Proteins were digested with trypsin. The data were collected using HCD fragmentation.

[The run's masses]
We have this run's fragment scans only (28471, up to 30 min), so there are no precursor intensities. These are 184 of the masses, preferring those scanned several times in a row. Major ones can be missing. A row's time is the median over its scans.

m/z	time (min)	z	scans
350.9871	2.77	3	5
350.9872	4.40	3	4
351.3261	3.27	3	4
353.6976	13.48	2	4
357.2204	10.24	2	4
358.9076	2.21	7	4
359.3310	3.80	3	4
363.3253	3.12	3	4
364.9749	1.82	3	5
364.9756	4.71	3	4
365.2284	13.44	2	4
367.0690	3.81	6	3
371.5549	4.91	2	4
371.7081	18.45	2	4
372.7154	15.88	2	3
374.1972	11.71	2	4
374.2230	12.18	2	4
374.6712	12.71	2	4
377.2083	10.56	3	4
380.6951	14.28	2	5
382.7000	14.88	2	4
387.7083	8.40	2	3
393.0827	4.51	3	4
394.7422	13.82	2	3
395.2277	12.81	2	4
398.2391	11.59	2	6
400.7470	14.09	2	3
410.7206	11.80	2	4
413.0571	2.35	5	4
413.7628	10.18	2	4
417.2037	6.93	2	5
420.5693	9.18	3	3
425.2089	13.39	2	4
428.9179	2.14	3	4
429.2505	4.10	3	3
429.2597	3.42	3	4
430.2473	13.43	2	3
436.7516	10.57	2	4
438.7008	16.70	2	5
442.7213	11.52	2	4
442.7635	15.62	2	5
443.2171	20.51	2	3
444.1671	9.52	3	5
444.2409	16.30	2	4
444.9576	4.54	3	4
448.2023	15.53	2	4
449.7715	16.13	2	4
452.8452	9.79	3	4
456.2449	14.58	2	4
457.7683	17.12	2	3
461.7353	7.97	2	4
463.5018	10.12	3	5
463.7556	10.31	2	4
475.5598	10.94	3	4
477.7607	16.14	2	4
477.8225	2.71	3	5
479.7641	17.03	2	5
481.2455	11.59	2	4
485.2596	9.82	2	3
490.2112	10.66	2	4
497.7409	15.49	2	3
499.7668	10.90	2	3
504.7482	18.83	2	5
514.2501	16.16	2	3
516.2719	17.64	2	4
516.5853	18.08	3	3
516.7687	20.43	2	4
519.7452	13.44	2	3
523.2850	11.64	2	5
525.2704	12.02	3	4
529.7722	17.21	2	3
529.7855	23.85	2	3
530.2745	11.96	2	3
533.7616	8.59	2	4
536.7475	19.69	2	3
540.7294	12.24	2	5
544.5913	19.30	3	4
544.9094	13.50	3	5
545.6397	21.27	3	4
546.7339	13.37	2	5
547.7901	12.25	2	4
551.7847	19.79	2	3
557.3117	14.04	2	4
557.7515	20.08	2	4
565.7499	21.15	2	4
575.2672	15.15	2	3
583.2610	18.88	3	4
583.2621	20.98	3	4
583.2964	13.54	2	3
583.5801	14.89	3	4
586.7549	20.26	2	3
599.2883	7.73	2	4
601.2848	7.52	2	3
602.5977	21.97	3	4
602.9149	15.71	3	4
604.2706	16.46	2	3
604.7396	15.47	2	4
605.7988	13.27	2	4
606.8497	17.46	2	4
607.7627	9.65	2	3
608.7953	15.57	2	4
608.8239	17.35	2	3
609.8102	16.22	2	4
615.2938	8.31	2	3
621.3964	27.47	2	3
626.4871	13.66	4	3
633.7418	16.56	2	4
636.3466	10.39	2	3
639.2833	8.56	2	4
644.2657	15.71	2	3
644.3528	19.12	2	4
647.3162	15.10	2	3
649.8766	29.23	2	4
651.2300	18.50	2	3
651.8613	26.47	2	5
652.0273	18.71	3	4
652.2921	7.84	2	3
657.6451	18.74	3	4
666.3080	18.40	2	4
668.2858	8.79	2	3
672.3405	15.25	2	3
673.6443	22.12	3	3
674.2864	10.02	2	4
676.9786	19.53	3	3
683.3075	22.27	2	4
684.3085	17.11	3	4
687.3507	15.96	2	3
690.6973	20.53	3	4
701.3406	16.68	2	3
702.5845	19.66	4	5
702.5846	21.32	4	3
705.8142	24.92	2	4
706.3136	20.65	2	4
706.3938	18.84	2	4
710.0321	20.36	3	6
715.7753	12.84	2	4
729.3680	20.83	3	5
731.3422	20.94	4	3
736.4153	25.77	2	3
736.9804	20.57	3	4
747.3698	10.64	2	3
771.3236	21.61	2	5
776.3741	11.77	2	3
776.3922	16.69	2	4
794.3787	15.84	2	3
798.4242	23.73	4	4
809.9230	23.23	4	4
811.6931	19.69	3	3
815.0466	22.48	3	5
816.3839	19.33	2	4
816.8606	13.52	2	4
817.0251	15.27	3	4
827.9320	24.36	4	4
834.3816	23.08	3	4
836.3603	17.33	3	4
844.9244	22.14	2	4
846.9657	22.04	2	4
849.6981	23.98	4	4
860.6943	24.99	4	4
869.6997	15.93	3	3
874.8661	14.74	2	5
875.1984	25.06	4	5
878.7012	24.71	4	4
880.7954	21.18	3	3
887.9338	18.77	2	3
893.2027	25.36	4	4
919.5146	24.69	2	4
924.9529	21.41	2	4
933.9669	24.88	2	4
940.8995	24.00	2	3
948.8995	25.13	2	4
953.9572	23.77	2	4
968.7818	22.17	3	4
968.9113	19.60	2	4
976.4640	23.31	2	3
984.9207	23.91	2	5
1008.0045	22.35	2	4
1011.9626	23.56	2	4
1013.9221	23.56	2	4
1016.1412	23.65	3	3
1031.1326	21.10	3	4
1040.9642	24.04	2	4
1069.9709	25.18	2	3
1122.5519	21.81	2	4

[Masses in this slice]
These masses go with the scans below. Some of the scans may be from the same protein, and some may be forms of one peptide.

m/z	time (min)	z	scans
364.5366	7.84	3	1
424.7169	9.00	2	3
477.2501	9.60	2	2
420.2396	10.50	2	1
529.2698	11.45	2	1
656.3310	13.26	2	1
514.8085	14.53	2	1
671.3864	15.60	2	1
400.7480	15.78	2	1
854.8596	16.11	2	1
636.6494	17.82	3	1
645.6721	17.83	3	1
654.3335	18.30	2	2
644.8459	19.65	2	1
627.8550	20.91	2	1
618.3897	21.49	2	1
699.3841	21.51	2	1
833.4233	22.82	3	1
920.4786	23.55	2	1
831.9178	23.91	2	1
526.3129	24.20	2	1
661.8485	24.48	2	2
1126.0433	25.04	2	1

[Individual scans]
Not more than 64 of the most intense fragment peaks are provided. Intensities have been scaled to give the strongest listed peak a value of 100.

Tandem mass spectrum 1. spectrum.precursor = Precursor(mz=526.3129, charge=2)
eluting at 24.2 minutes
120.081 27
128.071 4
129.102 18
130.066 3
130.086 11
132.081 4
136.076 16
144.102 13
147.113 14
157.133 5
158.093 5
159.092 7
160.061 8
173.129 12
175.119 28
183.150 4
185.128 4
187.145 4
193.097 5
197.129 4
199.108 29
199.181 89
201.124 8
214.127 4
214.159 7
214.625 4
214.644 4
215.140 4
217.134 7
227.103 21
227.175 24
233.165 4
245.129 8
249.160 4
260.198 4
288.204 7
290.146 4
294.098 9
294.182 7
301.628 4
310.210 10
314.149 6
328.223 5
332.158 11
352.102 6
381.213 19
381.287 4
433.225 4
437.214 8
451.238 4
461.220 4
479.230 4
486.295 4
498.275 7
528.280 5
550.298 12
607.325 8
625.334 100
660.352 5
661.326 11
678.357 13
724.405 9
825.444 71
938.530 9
Peptide matches:
1) IITVPFSFK (almost certain, 99%)
Fragment ions:
ion	m/z
y5	625.334
a2	199.181
y7	825.444
immonium F	120.081
b2	227.175
y3	381.213
y1-H2O	129.102
y1	147.113
internal-TV-CO	173.129
internal-PFS	332.158
y1-NH3	130.086
b3-H2O	310.210
y8	938.530
y6	724.405
internal-PF	245.129
internal-TV	201.124
y5-H2O	607.325
internal-PF-CO	217.134
y2	294.182
internal-PFS-H2O	314.149
b3	328.223
y4	528.280
internal-IT	215.140
internal-PFSF	479.230
internal-IT-CO	187.145
internal-VP	197.129

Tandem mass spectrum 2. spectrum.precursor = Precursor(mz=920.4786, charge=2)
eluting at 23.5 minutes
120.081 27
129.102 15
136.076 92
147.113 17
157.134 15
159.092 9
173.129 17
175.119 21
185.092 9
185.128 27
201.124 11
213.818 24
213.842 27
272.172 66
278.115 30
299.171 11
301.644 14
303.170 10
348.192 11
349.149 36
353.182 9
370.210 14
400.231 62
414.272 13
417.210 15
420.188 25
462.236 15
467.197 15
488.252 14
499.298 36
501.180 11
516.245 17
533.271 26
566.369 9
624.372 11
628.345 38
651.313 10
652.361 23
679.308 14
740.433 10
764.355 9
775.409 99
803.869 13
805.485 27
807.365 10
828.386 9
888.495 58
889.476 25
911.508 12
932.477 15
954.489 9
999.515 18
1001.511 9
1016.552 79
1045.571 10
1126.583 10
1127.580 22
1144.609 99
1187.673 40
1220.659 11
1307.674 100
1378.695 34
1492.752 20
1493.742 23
Peptide matches:
1) LAYNAYQQIFEVQPR (almost certain, 99%)
Fragment ions:
ion	m/z
y10	1307.674
y9	1144.609
y6	775.409
immonium Y	136.076
y8	1016.552
y2	272.172
y3	400.231
y7	888.495
y5	628.345
y4	499.298
internal-AYN	349.149
internal-YN	278.115
immonium F	120.081
b2	185.128
b5	533.271
internal-YQQ	420.188
y9-NH3	1127.580
y1	175.119
y12	1492.752
b5-NH3	516.245
a2	157.134
b4	462.236
internal-QQI	370.210
b6-NH3	679.308
b3	348.192
b7-NH3	807.365

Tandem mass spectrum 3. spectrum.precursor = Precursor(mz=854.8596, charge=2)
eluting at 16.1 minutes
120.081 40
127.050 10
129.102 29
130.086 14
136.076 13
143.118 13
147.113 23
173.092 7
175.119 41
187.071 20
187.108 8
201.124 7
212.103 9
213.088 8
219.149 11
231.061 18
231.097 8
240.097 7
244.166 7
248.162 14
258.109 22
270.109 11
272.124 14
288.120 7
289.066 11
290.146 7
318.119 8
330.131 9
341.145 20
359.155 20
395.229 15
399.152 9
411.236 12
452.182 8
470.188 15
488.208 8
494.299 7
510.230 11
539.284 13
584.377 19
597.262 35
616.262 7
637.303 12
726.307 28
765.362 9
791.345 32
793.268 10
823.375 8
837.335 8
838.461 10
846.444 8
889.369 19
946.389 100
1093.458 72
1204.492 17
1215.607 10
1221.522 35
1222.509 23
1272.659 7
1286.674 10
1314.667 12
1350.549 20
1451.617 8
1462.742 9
Peptide matches:
1) ADATEQFGYESGYDR (almost certain, 99%)
Fragment ions:
ion	m/z
y8	946.389
y9	1093.458
y1	175.119
immonium F	120.081
y5	597.262
y10	1221.522
y6	726.307
b3	258.109
y11	1350.549
b2	187.071
b4	359.155
b4-H2O	341.145
y7	889.369
y10-NH3	1204.492
b5-H2O	470.188
immonium Y	136.076
y4	510.230
internal-DAT-H2O	270.109
internal-TE	231.097
internal-TE-H2O	213.088
y12	1451.617
y2	290.146
b3-H2O	240.097
internal-AT	173.092
internal-DAT	288.120
b6	616.262

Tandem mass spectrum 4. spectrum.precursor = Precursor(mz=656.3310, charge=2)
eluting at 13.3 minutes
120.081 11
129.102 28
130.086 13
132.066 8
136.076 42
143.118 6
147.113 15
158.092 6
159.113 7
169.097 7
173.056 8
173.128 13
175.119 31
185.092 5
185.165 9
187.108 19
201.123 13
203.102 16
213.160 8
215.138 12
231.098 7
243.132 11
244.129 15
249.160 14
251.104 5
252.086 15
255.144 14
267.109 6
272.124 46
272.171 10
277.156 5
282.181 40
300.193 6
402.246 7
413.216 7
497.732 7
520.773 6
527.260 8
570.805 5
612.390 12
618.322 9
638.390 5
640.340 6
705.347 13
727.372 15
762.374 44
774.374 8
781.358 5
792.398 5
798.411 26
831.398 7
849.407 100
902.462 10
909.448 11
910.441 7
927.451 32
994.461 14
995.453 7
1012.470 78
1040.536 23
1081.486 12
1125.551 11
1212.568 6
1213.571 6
Peptide matches:
1) VSIYSGSSEVQR (almost certain, 99%)
Fragment ions:
ion	m/z
y8	849.407
y9	1012.470
y7	762.374
immonium Y	136.076
b3-H2O	282.181
y1	175.119
b2	187.108
internal-IY-CO	249.160
y9-H2O	994.461
internal-SI-CO	173.128
y6	705.347
internal-SI	201.123
y10	1125.551
y5	618.322
y9-NH3	995.453
b2-H2O	169.097
y3	402.246
a2	159.113
y8-H2O	831.398
y9-H2O++	497.732
y1-NH3	158.092
b3	300.193
internal-IY	277.156
internal-YS	251.104

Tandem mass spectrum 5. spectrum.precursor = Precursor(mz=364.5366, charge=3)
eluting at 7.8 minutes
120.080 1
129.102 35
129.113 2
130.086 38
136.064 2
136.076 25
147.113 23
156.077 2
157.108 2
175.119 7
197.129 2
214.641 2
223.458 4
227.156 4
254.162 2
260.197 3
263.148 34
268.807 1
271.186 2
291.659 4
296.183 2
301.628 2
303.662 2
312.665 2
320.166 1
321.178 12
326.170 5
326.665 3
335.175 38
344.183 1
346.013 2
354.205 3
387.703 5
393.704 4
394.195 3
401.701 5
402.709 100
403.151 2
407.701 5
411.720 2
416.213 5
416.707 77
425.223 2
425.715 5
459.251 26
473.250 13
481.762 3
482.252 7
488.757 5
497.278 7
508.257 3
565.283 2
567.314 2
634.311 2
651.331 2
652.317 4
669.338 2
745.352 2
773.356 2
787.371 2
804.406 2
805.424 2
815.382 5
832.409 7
Peptide matches:
1) RRPDGSYIK (almost certain, 99%)
Fragment ions:
ion	m/z
b7++	416.707
y1-NH3	130.086
b6++	335.175
y1-H2O	129.102
b4++	263.148
immonium Y	136.076
y1	147.113
b8++	473.250
b7	832.409
b7-H2O++	407.701
b7-NH3	815.382
b6-H2O++	326.170
b6-NH3	652.317
b5++	291.659
b6-NH3++	326.665
y2	260.197
b6-H2O	651.331
b2++	157.108
internal-RP	254.162
b6	669.338
b2-NH3	296.183
a7	804.406
a1	129.113
b5-NH3	565.283
y5	567.314

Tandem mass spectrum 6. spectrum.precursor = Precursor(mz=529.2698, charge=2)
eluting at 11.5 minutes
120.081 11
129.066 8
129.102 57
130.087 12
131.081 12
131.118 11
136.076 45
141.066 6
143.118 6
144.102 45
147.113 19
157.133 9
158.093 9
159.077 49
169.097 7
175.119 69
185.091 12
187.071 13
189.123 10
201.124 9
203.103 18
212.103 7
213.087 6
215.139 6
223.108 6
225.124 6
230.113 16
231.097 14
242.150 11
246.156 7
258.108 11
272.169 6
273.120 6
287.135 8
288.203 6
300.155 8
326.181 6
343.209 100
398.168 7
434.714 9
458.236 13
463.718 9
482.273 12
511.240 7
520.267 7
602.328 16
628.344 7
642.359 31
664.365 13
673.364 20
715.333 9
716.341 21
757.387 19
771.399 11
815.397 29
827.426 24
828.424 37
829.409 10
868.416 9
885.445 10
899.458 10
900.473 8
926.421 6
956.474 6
Peptide matches:
1) TGAGELADPAR (almost certain, 99%)
Fragment ions:
ion	m/z
y3	343.209
y1	175.119
b2	159.077
y8	828.424
y6	642.359
b3	230.113
y4	458.236
internal-GE	187.071
a2	131.081
internal-DP-CO	185.091
y7	771.399
internal-AGE	258.108
y9	899.458
b8	715.333
y1-NH3	158.093
internal-GEL	300.155
internal-GA	129.066
b4	287.135
internal-PA	169.097
b5-H2O	398.168
y2	246.156
parent-H2O++	520.267
b3-H2O	212.103
y3-NH3	326.181
y10	956.474
b2-H2O	141.066
internal-DP	213.087

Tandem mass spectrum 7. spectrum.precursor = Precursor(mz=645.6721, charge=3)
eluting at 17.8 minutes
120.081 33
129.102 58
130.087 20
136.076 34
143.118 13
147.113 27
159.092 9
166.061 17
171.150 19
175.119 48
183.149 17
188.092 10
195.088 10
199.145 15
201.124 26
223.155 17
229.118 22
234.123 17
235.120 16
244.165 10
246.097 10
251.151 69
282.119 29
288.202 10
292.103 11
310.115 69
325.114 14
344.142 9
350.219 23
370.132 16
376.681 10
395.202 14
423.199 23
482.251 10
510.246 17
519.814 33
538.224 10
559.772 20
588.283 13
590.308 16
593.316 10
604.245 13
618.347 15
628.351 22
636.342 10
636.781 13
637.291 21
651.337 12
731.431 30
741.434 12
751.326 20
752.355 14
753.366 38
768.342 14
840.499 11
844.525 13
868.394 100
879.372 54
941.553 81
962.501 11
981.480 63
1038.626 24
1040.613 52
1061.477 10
Peptide matches:
1) ESGNPHFQPPIIDDLKK (highly likely, 90%)
Fragment ions:
ion	m/z
y1-H2O	129.102
b8-H2O	879.372
y9++	519.814
immonium F	120.081
y6	731.431
y1	147.113
y9	1038.626
b7-H2O	751.326
y1-NH3	130.087
internal-PHFQ	510.246
b4-H2O	370.132
y5	618.347
b6-H2O	604.245
y7	844.525
internal-PPIIDD	651.337

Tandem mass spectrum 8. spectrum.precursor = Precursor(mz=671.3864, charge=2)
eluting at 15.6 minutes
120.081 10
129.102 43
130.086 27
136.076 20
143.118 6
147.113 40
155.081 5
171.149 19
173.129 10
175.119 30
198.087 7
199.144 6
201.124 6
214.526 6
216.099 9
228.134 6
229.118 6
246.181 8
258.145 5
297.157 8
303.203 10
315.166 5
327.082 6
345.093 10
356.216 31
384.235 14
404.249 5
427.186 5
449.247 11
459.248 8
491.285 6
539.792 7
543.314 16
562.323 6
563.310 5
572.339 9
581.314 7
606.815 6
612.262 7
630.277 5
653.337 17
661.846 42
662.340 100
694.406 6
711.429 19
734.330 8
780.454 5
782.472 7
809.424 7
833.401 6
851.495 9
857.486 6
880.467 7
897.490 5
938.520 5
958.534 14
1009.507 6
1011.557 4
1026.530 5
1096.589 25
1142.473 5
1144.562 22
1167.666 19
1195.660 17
Peptide matches:
1) VQRPLWASTGVK (almost certain, 99%)
Fragment ions:
ion	m/z
y1-H2O	129.102
y1	147.113
y1-NH3	130.086
b10	1096.589
a11	1167.666
b11	1195.660
y9	958.534
b3	384.235
y3	303.203
b7	851.495
y2	246.181
b10-H2O++	539.792
y5	491.285
y6	562.323
b2	228.134
b8	938.520
b6	780.454
y4	404.249
internal-TGV	258.145

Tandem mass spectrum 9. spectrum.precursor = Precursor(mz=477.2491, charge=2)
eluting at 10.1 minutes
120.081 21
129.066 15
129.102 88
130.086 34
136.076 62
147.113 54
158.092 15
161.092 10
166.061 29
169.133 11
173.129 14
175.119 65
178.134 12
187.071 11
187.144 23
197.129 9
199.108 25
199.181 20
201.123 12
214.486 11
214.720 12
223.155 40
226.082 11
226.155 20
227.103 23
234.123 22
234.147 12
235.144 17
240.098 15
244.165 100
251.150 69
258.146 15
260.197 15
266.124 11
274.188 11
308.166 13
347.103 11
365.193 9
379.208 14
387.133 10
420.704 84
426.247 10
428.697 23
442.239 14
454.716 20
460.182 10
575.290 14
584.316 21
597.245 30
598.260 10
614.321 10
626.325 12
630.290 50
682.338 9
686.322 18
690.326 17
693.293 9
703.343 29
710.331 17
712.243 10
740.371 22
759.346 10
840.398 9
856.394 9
Peptide matches:
1) LHQC[+58.0055]GLPK (highly likely, 90%)
Fragment ions:
ion	m/z
y2	244.165
y1-H2O	129.102
y7++	420.704
b2	251.150
y1	147.113
a2	223.155
y1-NH3	130.086
b5	597.245
y6	703.343
y2-H2O	226.155
y6-NH3	686.322
b6	710.331
b3	379.208
y5	575.290
internal-QC[+58.0055]G	347.103
internal-QC[+58.0055]GL	460.182
y7	840.398
a6	682.338

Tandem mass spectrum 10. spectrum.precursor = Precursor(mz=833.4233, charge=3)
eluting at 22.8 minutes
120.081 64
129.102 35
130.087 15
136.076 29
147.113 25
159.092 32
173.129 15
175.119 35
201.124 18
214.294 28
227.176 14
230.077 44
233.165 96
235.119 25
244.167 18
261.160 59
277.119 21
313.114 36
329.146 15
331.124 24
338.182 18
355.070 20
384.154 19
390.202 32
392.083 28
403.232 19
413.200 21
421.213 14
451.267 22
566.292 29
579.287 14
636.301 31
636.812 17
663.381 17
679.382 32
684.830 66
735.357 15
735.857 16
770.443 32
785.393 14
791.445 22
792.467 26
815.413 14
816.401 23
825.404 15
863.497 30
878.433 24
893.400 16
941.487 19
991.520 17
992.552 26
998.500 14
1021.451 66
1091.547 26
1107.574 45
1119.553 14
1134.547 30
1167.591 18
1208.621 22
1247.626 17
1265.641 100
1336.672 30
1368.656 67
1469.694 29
Peptide matches:
1) LFELDNVVVTPHLGASTSEAQDR (highly likely, 90%)
Fragment ions:
ion	m/z
a2	233.165
y13	1368.656
y13++	684.830
y10	1021.451
immonium F	120.081
b2	261.160
y1	175.119
b3	390.202
y12++	636.301
y11	1134.547
y14	1469.694
y8	893.400
y14++ 13C	735.857
y16-H2O++	825.404
internal-DNV	329.146
y14++	735.357
y21++	1119.553
y19++	998.500

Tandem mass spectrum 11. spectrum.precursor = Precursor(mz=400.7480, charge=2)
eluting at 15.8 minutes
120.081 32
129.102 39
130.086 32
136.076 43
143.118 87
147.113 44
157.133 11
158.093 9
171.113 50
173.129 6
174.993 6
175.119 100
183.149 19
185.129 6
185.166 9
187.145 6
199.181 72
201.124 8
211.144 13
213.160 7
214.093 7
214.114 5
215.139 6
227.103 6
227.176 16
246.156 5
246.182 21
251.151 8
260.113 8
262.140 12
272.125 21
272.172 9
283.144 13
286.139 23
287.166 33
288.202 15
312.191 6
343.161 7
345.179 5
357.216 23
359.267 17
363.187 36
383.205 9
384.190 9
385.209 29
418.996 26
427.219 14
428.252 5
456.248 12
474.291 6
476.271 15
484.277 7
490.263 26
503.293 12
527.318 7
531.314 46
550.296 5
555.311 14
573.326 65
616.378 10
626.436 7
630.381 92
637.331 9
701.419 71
Peptide matches:
1) VAVGDLVK (highly likely, 95%)
Fragment ions:
ion	m/z
y6	630.381
a2	143.118
y7	701.419
b2	171.113
y5	531.314
y1	147.113
y1-H2O	129.102
y1-NH3	130.086
internal-VGDL	385.209
internal-GDL	286.139
internal-VGD	272.125
y2	246.182
y3	359.267
b6	555.311
a6	527.318
internal-AVGD	343.161
y4	474.291

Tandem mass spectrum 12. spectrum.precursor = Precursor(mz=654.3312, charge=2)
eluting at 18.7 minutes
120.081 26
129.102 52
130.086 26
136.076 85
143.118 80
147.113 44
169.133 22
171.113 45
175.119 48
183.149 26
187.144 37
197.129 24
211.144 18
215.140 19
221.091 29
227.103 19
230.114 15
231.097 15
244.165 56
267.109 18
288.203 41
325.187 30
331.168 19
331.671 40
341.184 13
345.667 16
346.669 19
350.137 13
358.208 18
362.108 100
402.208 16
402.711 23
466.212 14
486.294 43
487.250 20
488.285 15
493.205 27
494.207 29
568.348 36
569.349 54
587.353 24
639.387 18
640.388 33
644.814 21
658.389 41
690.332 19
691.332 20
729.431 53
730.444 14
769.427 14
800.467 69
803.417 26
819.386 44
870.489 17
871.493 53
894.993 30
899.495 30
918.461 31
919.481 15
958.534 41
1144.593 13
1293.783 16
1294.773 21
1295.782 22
Peptide matches:
1) YGESAAAAVAELR (almost certain, 99%)
Fragment ions:
ion	m/z
immonium Y	136.076
y8	800.467
y5-H2O	569.349
y9	871.493
y7	729.431
y1	175.119
y10	958.534
y2	288.203
y6	658.389
y6-H2O	640.388
b2	221.091
y5	587.353
y4	488.285
internal-SAA	230.114
b3	350.137
y12	1144.593

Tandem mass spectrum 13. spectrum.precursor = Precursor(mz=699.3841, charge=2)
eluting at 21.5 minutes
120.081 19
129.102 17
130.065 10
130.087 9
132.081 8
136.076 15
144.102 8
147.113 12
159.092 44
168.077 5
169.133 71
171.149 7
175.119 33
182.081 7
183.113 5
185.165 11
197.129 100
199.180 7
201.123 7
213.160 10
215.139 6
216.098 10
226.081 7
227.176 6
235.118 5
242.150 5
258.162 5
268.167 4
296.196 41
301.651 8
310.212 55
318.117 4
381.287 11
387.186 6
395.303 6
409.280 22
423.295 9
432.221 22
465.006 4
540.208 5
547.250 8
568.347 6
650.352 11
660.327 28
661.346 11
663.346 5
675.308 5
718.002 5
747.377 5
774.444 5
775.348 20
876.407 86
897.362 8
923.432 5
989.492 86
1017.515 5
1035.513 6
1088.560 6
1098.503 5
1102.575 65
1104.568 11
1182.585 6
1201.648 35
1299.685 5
Peptide matches:
1) VPVILTDIDQER (almost certain, 99%)
Fragment ions:
ion	m/z
b2	197.129
y8	989.492
y7	876.407
a2	169.133
y9	1102.575
internal-PVI	310.212
b3	296.196
y10	1201.648
y1	175.119
y5	660.327
b4	409.280
y3	432.221
y6	775.348
internal-VI-CO	185.165
a4	381.287
internal-VI	213.160
internal-PVIL	423.295
y4	547.250
internal-IL-CO	199.180
internal-IL	227.176
internal-LT	215.139

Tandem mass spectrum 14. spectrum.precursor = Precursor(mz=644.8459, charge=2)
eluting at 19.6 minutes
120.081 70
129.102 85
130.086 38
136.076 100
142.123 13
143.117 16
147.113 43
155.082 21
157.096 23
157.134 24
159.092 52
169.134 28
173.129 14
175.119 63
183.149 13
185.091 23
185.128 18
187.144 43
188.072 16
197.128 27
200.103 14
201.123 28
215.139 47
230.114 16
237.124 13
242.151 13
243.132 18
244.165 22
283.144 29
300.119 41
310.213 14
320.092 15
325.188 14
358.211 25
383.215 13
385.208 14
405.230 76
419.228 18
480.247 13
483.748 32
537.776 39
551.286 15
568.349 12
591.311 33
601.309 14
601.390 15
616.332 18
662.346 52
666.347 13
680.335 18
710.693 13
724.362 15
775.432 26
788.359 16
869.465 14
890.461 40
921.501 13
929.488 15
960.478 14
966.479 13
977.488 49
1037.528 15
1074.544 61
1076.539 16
Peptide matches:
1) LTPSDLASLSER (highly likely, 90%)
Fragment ions:
ion	m/z
y1	175.119
y10	1074.544
y6	662.346
y9	977.488
b2	215.139
a2	187.144
internal-PSD	300.119
y8	890.461
y10++	537.776
y5	591.311
b2-H2O	197.128
y7	775.432
y9-H2O++	480.247

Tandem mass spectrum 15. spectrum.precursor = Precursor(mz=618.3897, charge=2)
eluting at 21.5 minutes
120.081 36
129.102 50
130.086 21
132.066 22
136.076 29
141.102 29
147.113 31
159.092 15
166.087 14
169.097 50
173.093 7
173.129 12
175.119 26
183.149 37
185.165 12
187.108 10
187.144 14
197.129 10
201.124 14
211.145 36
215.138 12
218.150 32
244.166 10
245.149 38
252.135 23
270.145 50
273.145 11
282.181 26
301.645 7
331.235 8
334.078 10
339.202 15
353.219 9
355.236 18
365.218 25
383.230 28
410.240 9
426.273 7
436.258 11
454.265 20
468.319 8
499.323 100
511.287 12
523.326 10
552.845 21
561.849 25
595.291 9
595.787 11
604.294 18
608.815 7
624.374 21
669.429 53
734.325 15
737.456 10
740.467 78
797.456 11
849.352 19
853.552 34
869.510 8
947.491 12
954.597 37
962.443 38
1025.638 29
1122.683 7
Peptide matches:
1) IPATLAGIPAIAK (almost certain, 99%)
Fragment ions:
ion	m/z
y5	499.323
y8	740.467
y7	669.429
y1-H2O	129.102
internal-PAT	270.145
internal-PA	169.097
y10	954.597
a2	183.149
b2	211.145
y9	853.552
y2	218.150
y1	147.113
internal-PA-CO	141.102
y11	1025.638
b4	383.230
b3	282.181
b4-H2O	365.218
y12++	561.849
internal-PAT-H2O	252.135
b7	624.374
y1-NH3	130.086
y12-H2O++	552.845
internal-PATLA	454.265
a4	355.236
internal-AGIP	339.202
y2-NH3	201.124
internal-TL-CO	187.144
internal-TL	215.138
internal-PATLAG	511.287
b8	737.456
internal-TL-H2O	197.129
internal-PAIA	353.219
y3	331.235
y12	1122.683
internal-AT	173.093

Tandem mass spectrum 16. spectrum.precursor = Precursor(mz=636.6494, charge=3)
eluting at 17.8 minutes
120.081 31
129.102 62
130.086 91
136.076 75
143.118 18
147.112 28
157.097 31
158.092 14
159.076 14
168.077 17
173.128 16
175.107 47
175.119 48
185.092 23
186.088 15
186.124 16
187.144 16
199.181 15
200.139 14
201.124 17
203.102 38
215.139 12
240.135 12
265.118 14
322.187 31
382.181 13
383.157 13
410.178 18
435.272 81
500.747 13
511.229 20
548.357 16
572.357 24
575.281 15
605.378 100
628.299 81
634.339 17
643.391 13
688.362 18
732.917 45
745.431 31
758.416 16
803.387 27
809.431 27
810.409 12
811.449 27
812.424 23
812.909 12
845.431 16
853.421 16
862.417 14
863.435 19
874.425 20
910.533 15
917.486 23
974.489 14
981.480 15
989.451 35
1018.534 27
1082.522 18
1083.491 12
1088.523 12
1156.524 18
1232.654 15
Peptide matches:
1) TTSNAHTLTGDGM[Oxidation]GIIFR (almost certain, 99%)
Fragment ions:
ion	m/z
y5	605.378
y3	435.272
y1	175.119
a2	175.107
b2	203.102
y2	322.187
immonium F	120.081
y7-CH4SO	745.431
y10-CH4SO	1018.534
y7	809.431
y9-CH4SO	917.486
b2-H2O	185.092
internal-SNAH	410.178
y10	1082.522
b12	1156.524
y16++	853.421
y4	548.357
y9	981.480
y1-NH3	158.092

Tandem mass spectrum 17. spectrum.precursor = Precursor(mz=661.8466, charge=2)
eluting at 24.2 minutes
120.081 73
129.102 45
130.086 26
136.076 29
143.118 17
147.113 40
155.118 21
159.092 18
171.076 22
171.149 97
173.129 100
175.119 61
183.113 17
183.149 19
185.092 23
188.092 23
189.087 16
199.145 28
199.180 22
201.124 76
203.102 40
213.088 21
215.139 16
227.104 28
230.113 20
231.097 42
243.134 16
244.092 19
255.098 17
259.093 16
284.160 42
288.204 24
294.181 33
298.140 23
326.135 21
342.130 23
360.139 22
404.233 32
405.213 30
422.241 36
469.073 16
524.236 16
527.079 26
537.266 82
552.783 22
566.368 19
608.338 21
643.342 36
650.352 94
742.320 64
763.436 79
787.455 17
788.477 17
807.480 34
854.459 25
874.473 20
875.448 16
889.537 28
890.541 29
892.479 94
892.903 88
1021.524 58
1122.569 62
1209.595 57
Peptide matches:
1) LSTEELLDQFK (almost certain, 99%)
Fragment ions:
ion	m/z
a2	173.129
y5	650.352
y7	892.479
y4	537.266
y6	763.436
b2	201.124
immonium F	120.081
y9	1122.569
y8	1021.524
y10	1209.595
y1-H2O	129.102
internal-TE	231.097
b3-H2O	284.160
y1	147.113
internal-TE-CO	203.102
y3	422.241
y2	294.181
y3-H2O	404.233
y3-NH3	405.213
y1-NH3	130.086
internal-TEE-H2O	342.130
y9-H2O++	552.783
internal-TEE	360.139
internal-ST-H2O	171.076
internal-TE-H2O	213.088
y7-H2O	874.473
internal-DQ	244.092
b2-H2O	183.113
internal-EL	243.134
y7-NH3	875.448
internal-EE	259.093
internal-ST	189.087
internal-EL-CO	215.139

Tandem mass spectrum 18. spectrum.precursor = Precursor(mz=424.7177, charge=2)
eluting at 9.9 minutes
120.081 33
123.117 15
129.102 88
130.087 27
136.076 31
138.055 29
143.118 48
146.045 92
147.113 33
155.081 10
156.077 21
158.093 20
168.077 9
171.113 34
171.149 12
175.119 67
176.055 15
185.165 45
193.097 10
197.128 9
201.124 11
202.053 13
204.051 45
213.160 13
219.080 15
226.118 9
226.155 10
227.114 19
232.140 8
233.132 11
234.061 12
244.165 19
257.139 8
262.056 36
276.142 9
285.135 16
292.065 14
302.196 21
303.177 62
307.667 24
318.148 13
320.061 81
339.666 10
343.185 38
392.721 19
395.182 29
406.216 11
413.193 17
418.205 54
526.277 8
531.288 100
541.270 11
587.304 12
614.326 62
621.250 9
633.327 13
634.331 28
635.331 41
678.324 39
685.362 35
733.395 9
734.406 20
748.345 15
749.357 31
Peptide matches:
1) VAM[Oxidation]LDAGR (almost certain, 99%)
Fragment ions:
ion	m/z
y5	531.288
y1	175.119
y3	303.177
y6-CH4SO	614.326
y4	418.205
a2	143.118
y6	678.324
y7-CH4SO	685.362
b2	171.113
y7	749.357
y6-CH4SO++	307.667
y1-NH3	158.093
parent-CH4SO++	392.721
b3	318.148
y6++	339.666
y2	232.140

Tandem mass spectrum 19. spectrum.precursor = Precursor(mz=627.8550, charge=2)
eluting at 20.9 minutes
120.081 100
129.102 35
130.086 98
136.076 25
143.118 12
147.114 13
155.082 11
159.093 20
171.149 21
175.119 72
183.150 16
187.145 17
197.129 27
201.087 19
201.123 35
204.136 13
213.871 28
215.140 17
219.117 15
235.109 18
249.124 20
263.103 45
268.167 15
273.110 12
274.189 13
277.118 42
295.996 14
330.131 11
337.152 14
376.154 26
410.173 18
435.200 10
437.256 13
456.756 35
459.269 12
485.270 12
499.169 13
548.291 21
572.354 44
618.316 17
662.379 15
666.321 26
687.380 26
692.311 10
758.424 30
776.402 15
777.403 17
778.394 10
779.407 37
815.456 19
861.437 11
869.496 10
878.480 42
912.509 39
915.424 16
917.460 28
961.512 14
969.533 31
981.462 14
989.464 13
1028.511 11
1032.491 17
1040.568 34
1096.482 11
Peptide matches:
1) LTAGPGWANIVR (almost certain, 99%)
Fragment ions:
ion	m/z
y1	175.119
y5	572.354
y8	912.509
y8++	456.756
y10	1040.568
y9	969.533
b2-H2O	197.129
immonium W	159.093
y7	815.456
b2	215.140
a2	187.145
b3-H2O	268.167
y2	274.189
y9++	485.270

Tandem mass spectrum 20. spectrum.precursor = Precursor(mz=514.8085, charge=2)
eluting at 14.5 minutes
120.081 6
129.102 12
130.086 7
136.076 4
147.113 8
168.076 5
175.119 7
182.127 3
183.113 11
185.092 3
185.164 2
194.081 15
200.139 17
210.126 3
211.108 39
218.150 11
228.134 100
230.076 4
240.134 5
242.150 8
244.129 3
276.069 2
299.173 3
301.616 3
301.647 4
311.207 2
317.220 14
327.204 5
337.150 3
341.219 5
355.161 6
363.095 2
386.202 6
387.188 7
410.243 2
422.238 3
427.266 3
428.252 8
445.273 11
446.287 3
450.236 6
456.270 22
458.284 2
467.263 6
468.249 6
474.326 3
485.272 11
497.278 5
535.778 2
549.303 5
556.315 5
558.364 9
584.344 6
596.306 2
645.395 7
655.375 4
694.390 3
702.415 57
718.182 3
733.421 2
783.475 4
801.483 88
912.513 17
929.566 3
Peptide matches:
1) VQVGSLQVAK (almost certain, 99%)
Fragment ions:
ion	m/z
b2	228.134
y8	801.483
y7	702.415
b2-NH3	211.108
y9-H2O++	456.270
a2	200.139
y9-NH3	912.513
y3	317.220
y1-H2O	129.102
y4	445.273
y2	218.150
y5	558.364
y1	147.113
internal-LQ	242.150
y4-NH3	428.252
y6	645.395
y1-NH3	130.086
internal-GSLQ	386.202
b6	584.344
b3	327.204
internal-LQV	341.219
y8-H2O	783.475
y4-H2O	427.266
b7-H2O	694.390
b2-H2O	210.126
internal-VGS	244.129
internal-QVA	299.173

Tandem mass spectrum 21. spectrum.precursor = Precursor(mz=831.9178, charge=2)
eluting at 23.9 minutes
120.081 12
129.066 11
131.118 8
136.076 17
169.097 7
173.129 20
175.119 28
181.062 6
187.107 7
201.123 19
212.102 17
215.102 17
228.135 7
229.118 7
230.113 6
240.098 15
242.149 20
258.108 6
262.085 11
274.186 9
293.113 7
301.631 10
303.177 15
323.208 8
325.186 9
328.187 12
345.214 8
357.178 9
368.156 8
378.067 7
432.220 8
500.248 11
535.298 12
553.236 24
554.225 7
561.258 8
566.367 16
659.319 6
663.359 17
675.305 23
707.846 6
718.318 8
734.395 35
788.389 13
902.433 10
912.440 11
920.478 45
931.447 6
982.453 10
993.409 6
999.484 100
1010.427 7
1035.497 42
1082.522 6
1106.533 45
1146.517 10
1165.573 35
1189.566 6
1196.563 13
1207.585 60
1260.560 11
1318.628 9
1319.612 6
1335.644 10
Peptide matches:
1) VDLQTADWAQNFVR (almost certain, 99%)
Fragment ions:
ion	m/z
y10	1207.585
y7	920.478
y9	1106.533
y8	1035.497
y6	734.395
y1	175.119
y5	663.359
b2	215.102
immonium F	120.081
y4	535.298
b3	328.187
y11	1335.644
b9-H2O	982.453
internal-DLQ	357.178
y11-NH3	1318.628
y2	274.186
a2	187.107
y11-H2O++	659.319
y10-H2O	1189.566
Probably co-isolated: EQQNAFYEILNM[Oxidation]PNLNEEQR, charge 3, m/z 832.72; its peaks: b2 258.108, y2 303.177, y3 432.220, y4 561.258, y5 675.305, b6 718.318, y6 788.389, y7 902.433, y8 999.484, b8 1010.427, y9 1146.517, y10 1260.560

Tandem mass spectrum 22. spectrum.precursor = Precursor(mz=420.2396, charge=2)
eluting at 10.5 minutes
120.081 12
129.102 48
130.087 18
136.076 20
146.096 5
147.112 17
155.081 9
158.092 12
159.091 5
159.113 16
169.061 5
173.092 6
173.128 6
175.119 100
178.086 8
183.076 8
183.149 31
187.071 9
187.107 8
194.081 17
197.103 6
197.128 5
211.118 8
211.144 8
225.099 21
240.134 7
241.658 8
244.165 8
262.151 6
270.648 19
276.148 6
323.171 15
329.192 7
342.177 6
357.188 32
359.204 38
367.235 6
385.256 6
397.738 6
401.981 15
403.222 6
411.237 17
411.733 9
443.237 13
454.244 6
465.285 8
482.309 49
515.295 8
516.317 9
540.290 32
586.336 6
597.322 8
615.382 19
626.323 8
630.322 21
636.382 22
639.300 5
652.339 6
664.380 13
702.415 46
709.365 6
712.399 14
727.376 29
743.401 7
Peptide matches:
1) HSVLIDR (almost certain, 99%)
Fragment ions:
ion	m/z
y1	175.119
y6	702.415
b2	225.099
y5	615.382
parent-H2O++	411.237
y1-NH3	158.092
y4	516.317
parent-NH3++	411.733
a2	197.103

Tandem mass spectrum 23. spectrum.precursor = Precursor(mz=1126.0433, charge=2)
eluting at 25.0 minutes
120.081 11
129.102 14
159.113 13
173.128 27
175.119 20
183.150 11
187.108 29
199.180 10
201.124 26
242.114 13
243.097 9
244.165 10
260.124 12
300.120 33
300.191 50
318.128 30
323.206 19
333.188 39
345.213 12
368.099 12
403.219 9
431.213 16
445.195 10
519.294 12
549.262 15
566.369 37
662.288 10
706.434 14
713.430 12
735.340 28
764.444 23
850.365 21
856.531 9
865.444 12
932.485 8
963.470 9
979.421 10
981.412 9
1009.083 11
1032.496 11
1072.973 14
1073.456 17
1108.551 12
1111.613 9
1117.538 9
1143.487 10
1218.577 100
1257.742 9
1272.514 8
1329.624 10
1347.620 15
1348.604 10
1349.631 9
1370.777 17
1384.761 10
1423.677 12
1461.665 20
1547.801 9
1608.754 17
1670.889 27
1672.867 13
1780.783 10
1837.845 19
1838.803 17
Peptide matches:
1) SVILGGDFNEPSALDWTDGTR isolated at M+1 (almost certain, 99%)
Fragment ions:
ion	m/z
y11	1218.577
b3	300.191
y3	333.188
b2	187.108
y6	735.340
y7	850.365
y1	175.119
y13	1461.665
y14	1608.754
y12	1347.620
y5	549.262
a2	159.113
immonium F	120.081
b10	1032.496
y12-H2O	1329.624
y16	1780.783

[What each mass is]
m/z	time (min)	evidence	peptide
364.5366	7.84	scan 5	RRPDGSYIK
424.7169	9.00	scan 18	VAM[Oxidation]LDAGR
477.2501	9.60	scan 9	LHQC[+58.0055]GLPK
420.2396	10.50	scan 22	HSVLIDR
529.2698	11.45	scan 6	TGAGELADPAR
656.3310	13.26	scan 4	VSIYSGSSEVQR
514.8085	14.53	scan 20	VQVGSLQVAK
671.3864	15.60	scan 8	VQRPLWASTGVK
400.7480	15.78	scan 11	VAVGDLVK
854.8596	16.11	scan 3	ADATEQFGYESGYDR
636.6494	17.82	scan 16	TTSNAHTLTGDGM[Oxidation]GIIFR
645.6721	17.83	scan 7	ESGNPHFQPPIIDDLKK
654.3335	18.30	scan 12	YGESAAAAVAELR
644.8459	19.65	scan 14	LTPSDLASLSER
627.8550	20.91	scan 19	LTAGPGWANIVR
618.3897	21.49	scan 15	IPATLAGIPAIAK
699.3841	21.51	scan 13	VPVILTDIDQER
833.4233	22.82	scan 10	LFELDNVVVTPHLGASTSEAQDR
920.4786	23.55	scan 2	LAYNAYQQIFEVQPR
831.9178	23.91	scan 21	VDLQTADWAQNFVR
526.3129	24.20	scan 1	IITVPFSFK
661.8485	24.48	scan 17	LSTEELLDQFK
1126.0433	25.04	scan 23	SVILGGDFNEPSALDWTDGTR isolated at M+1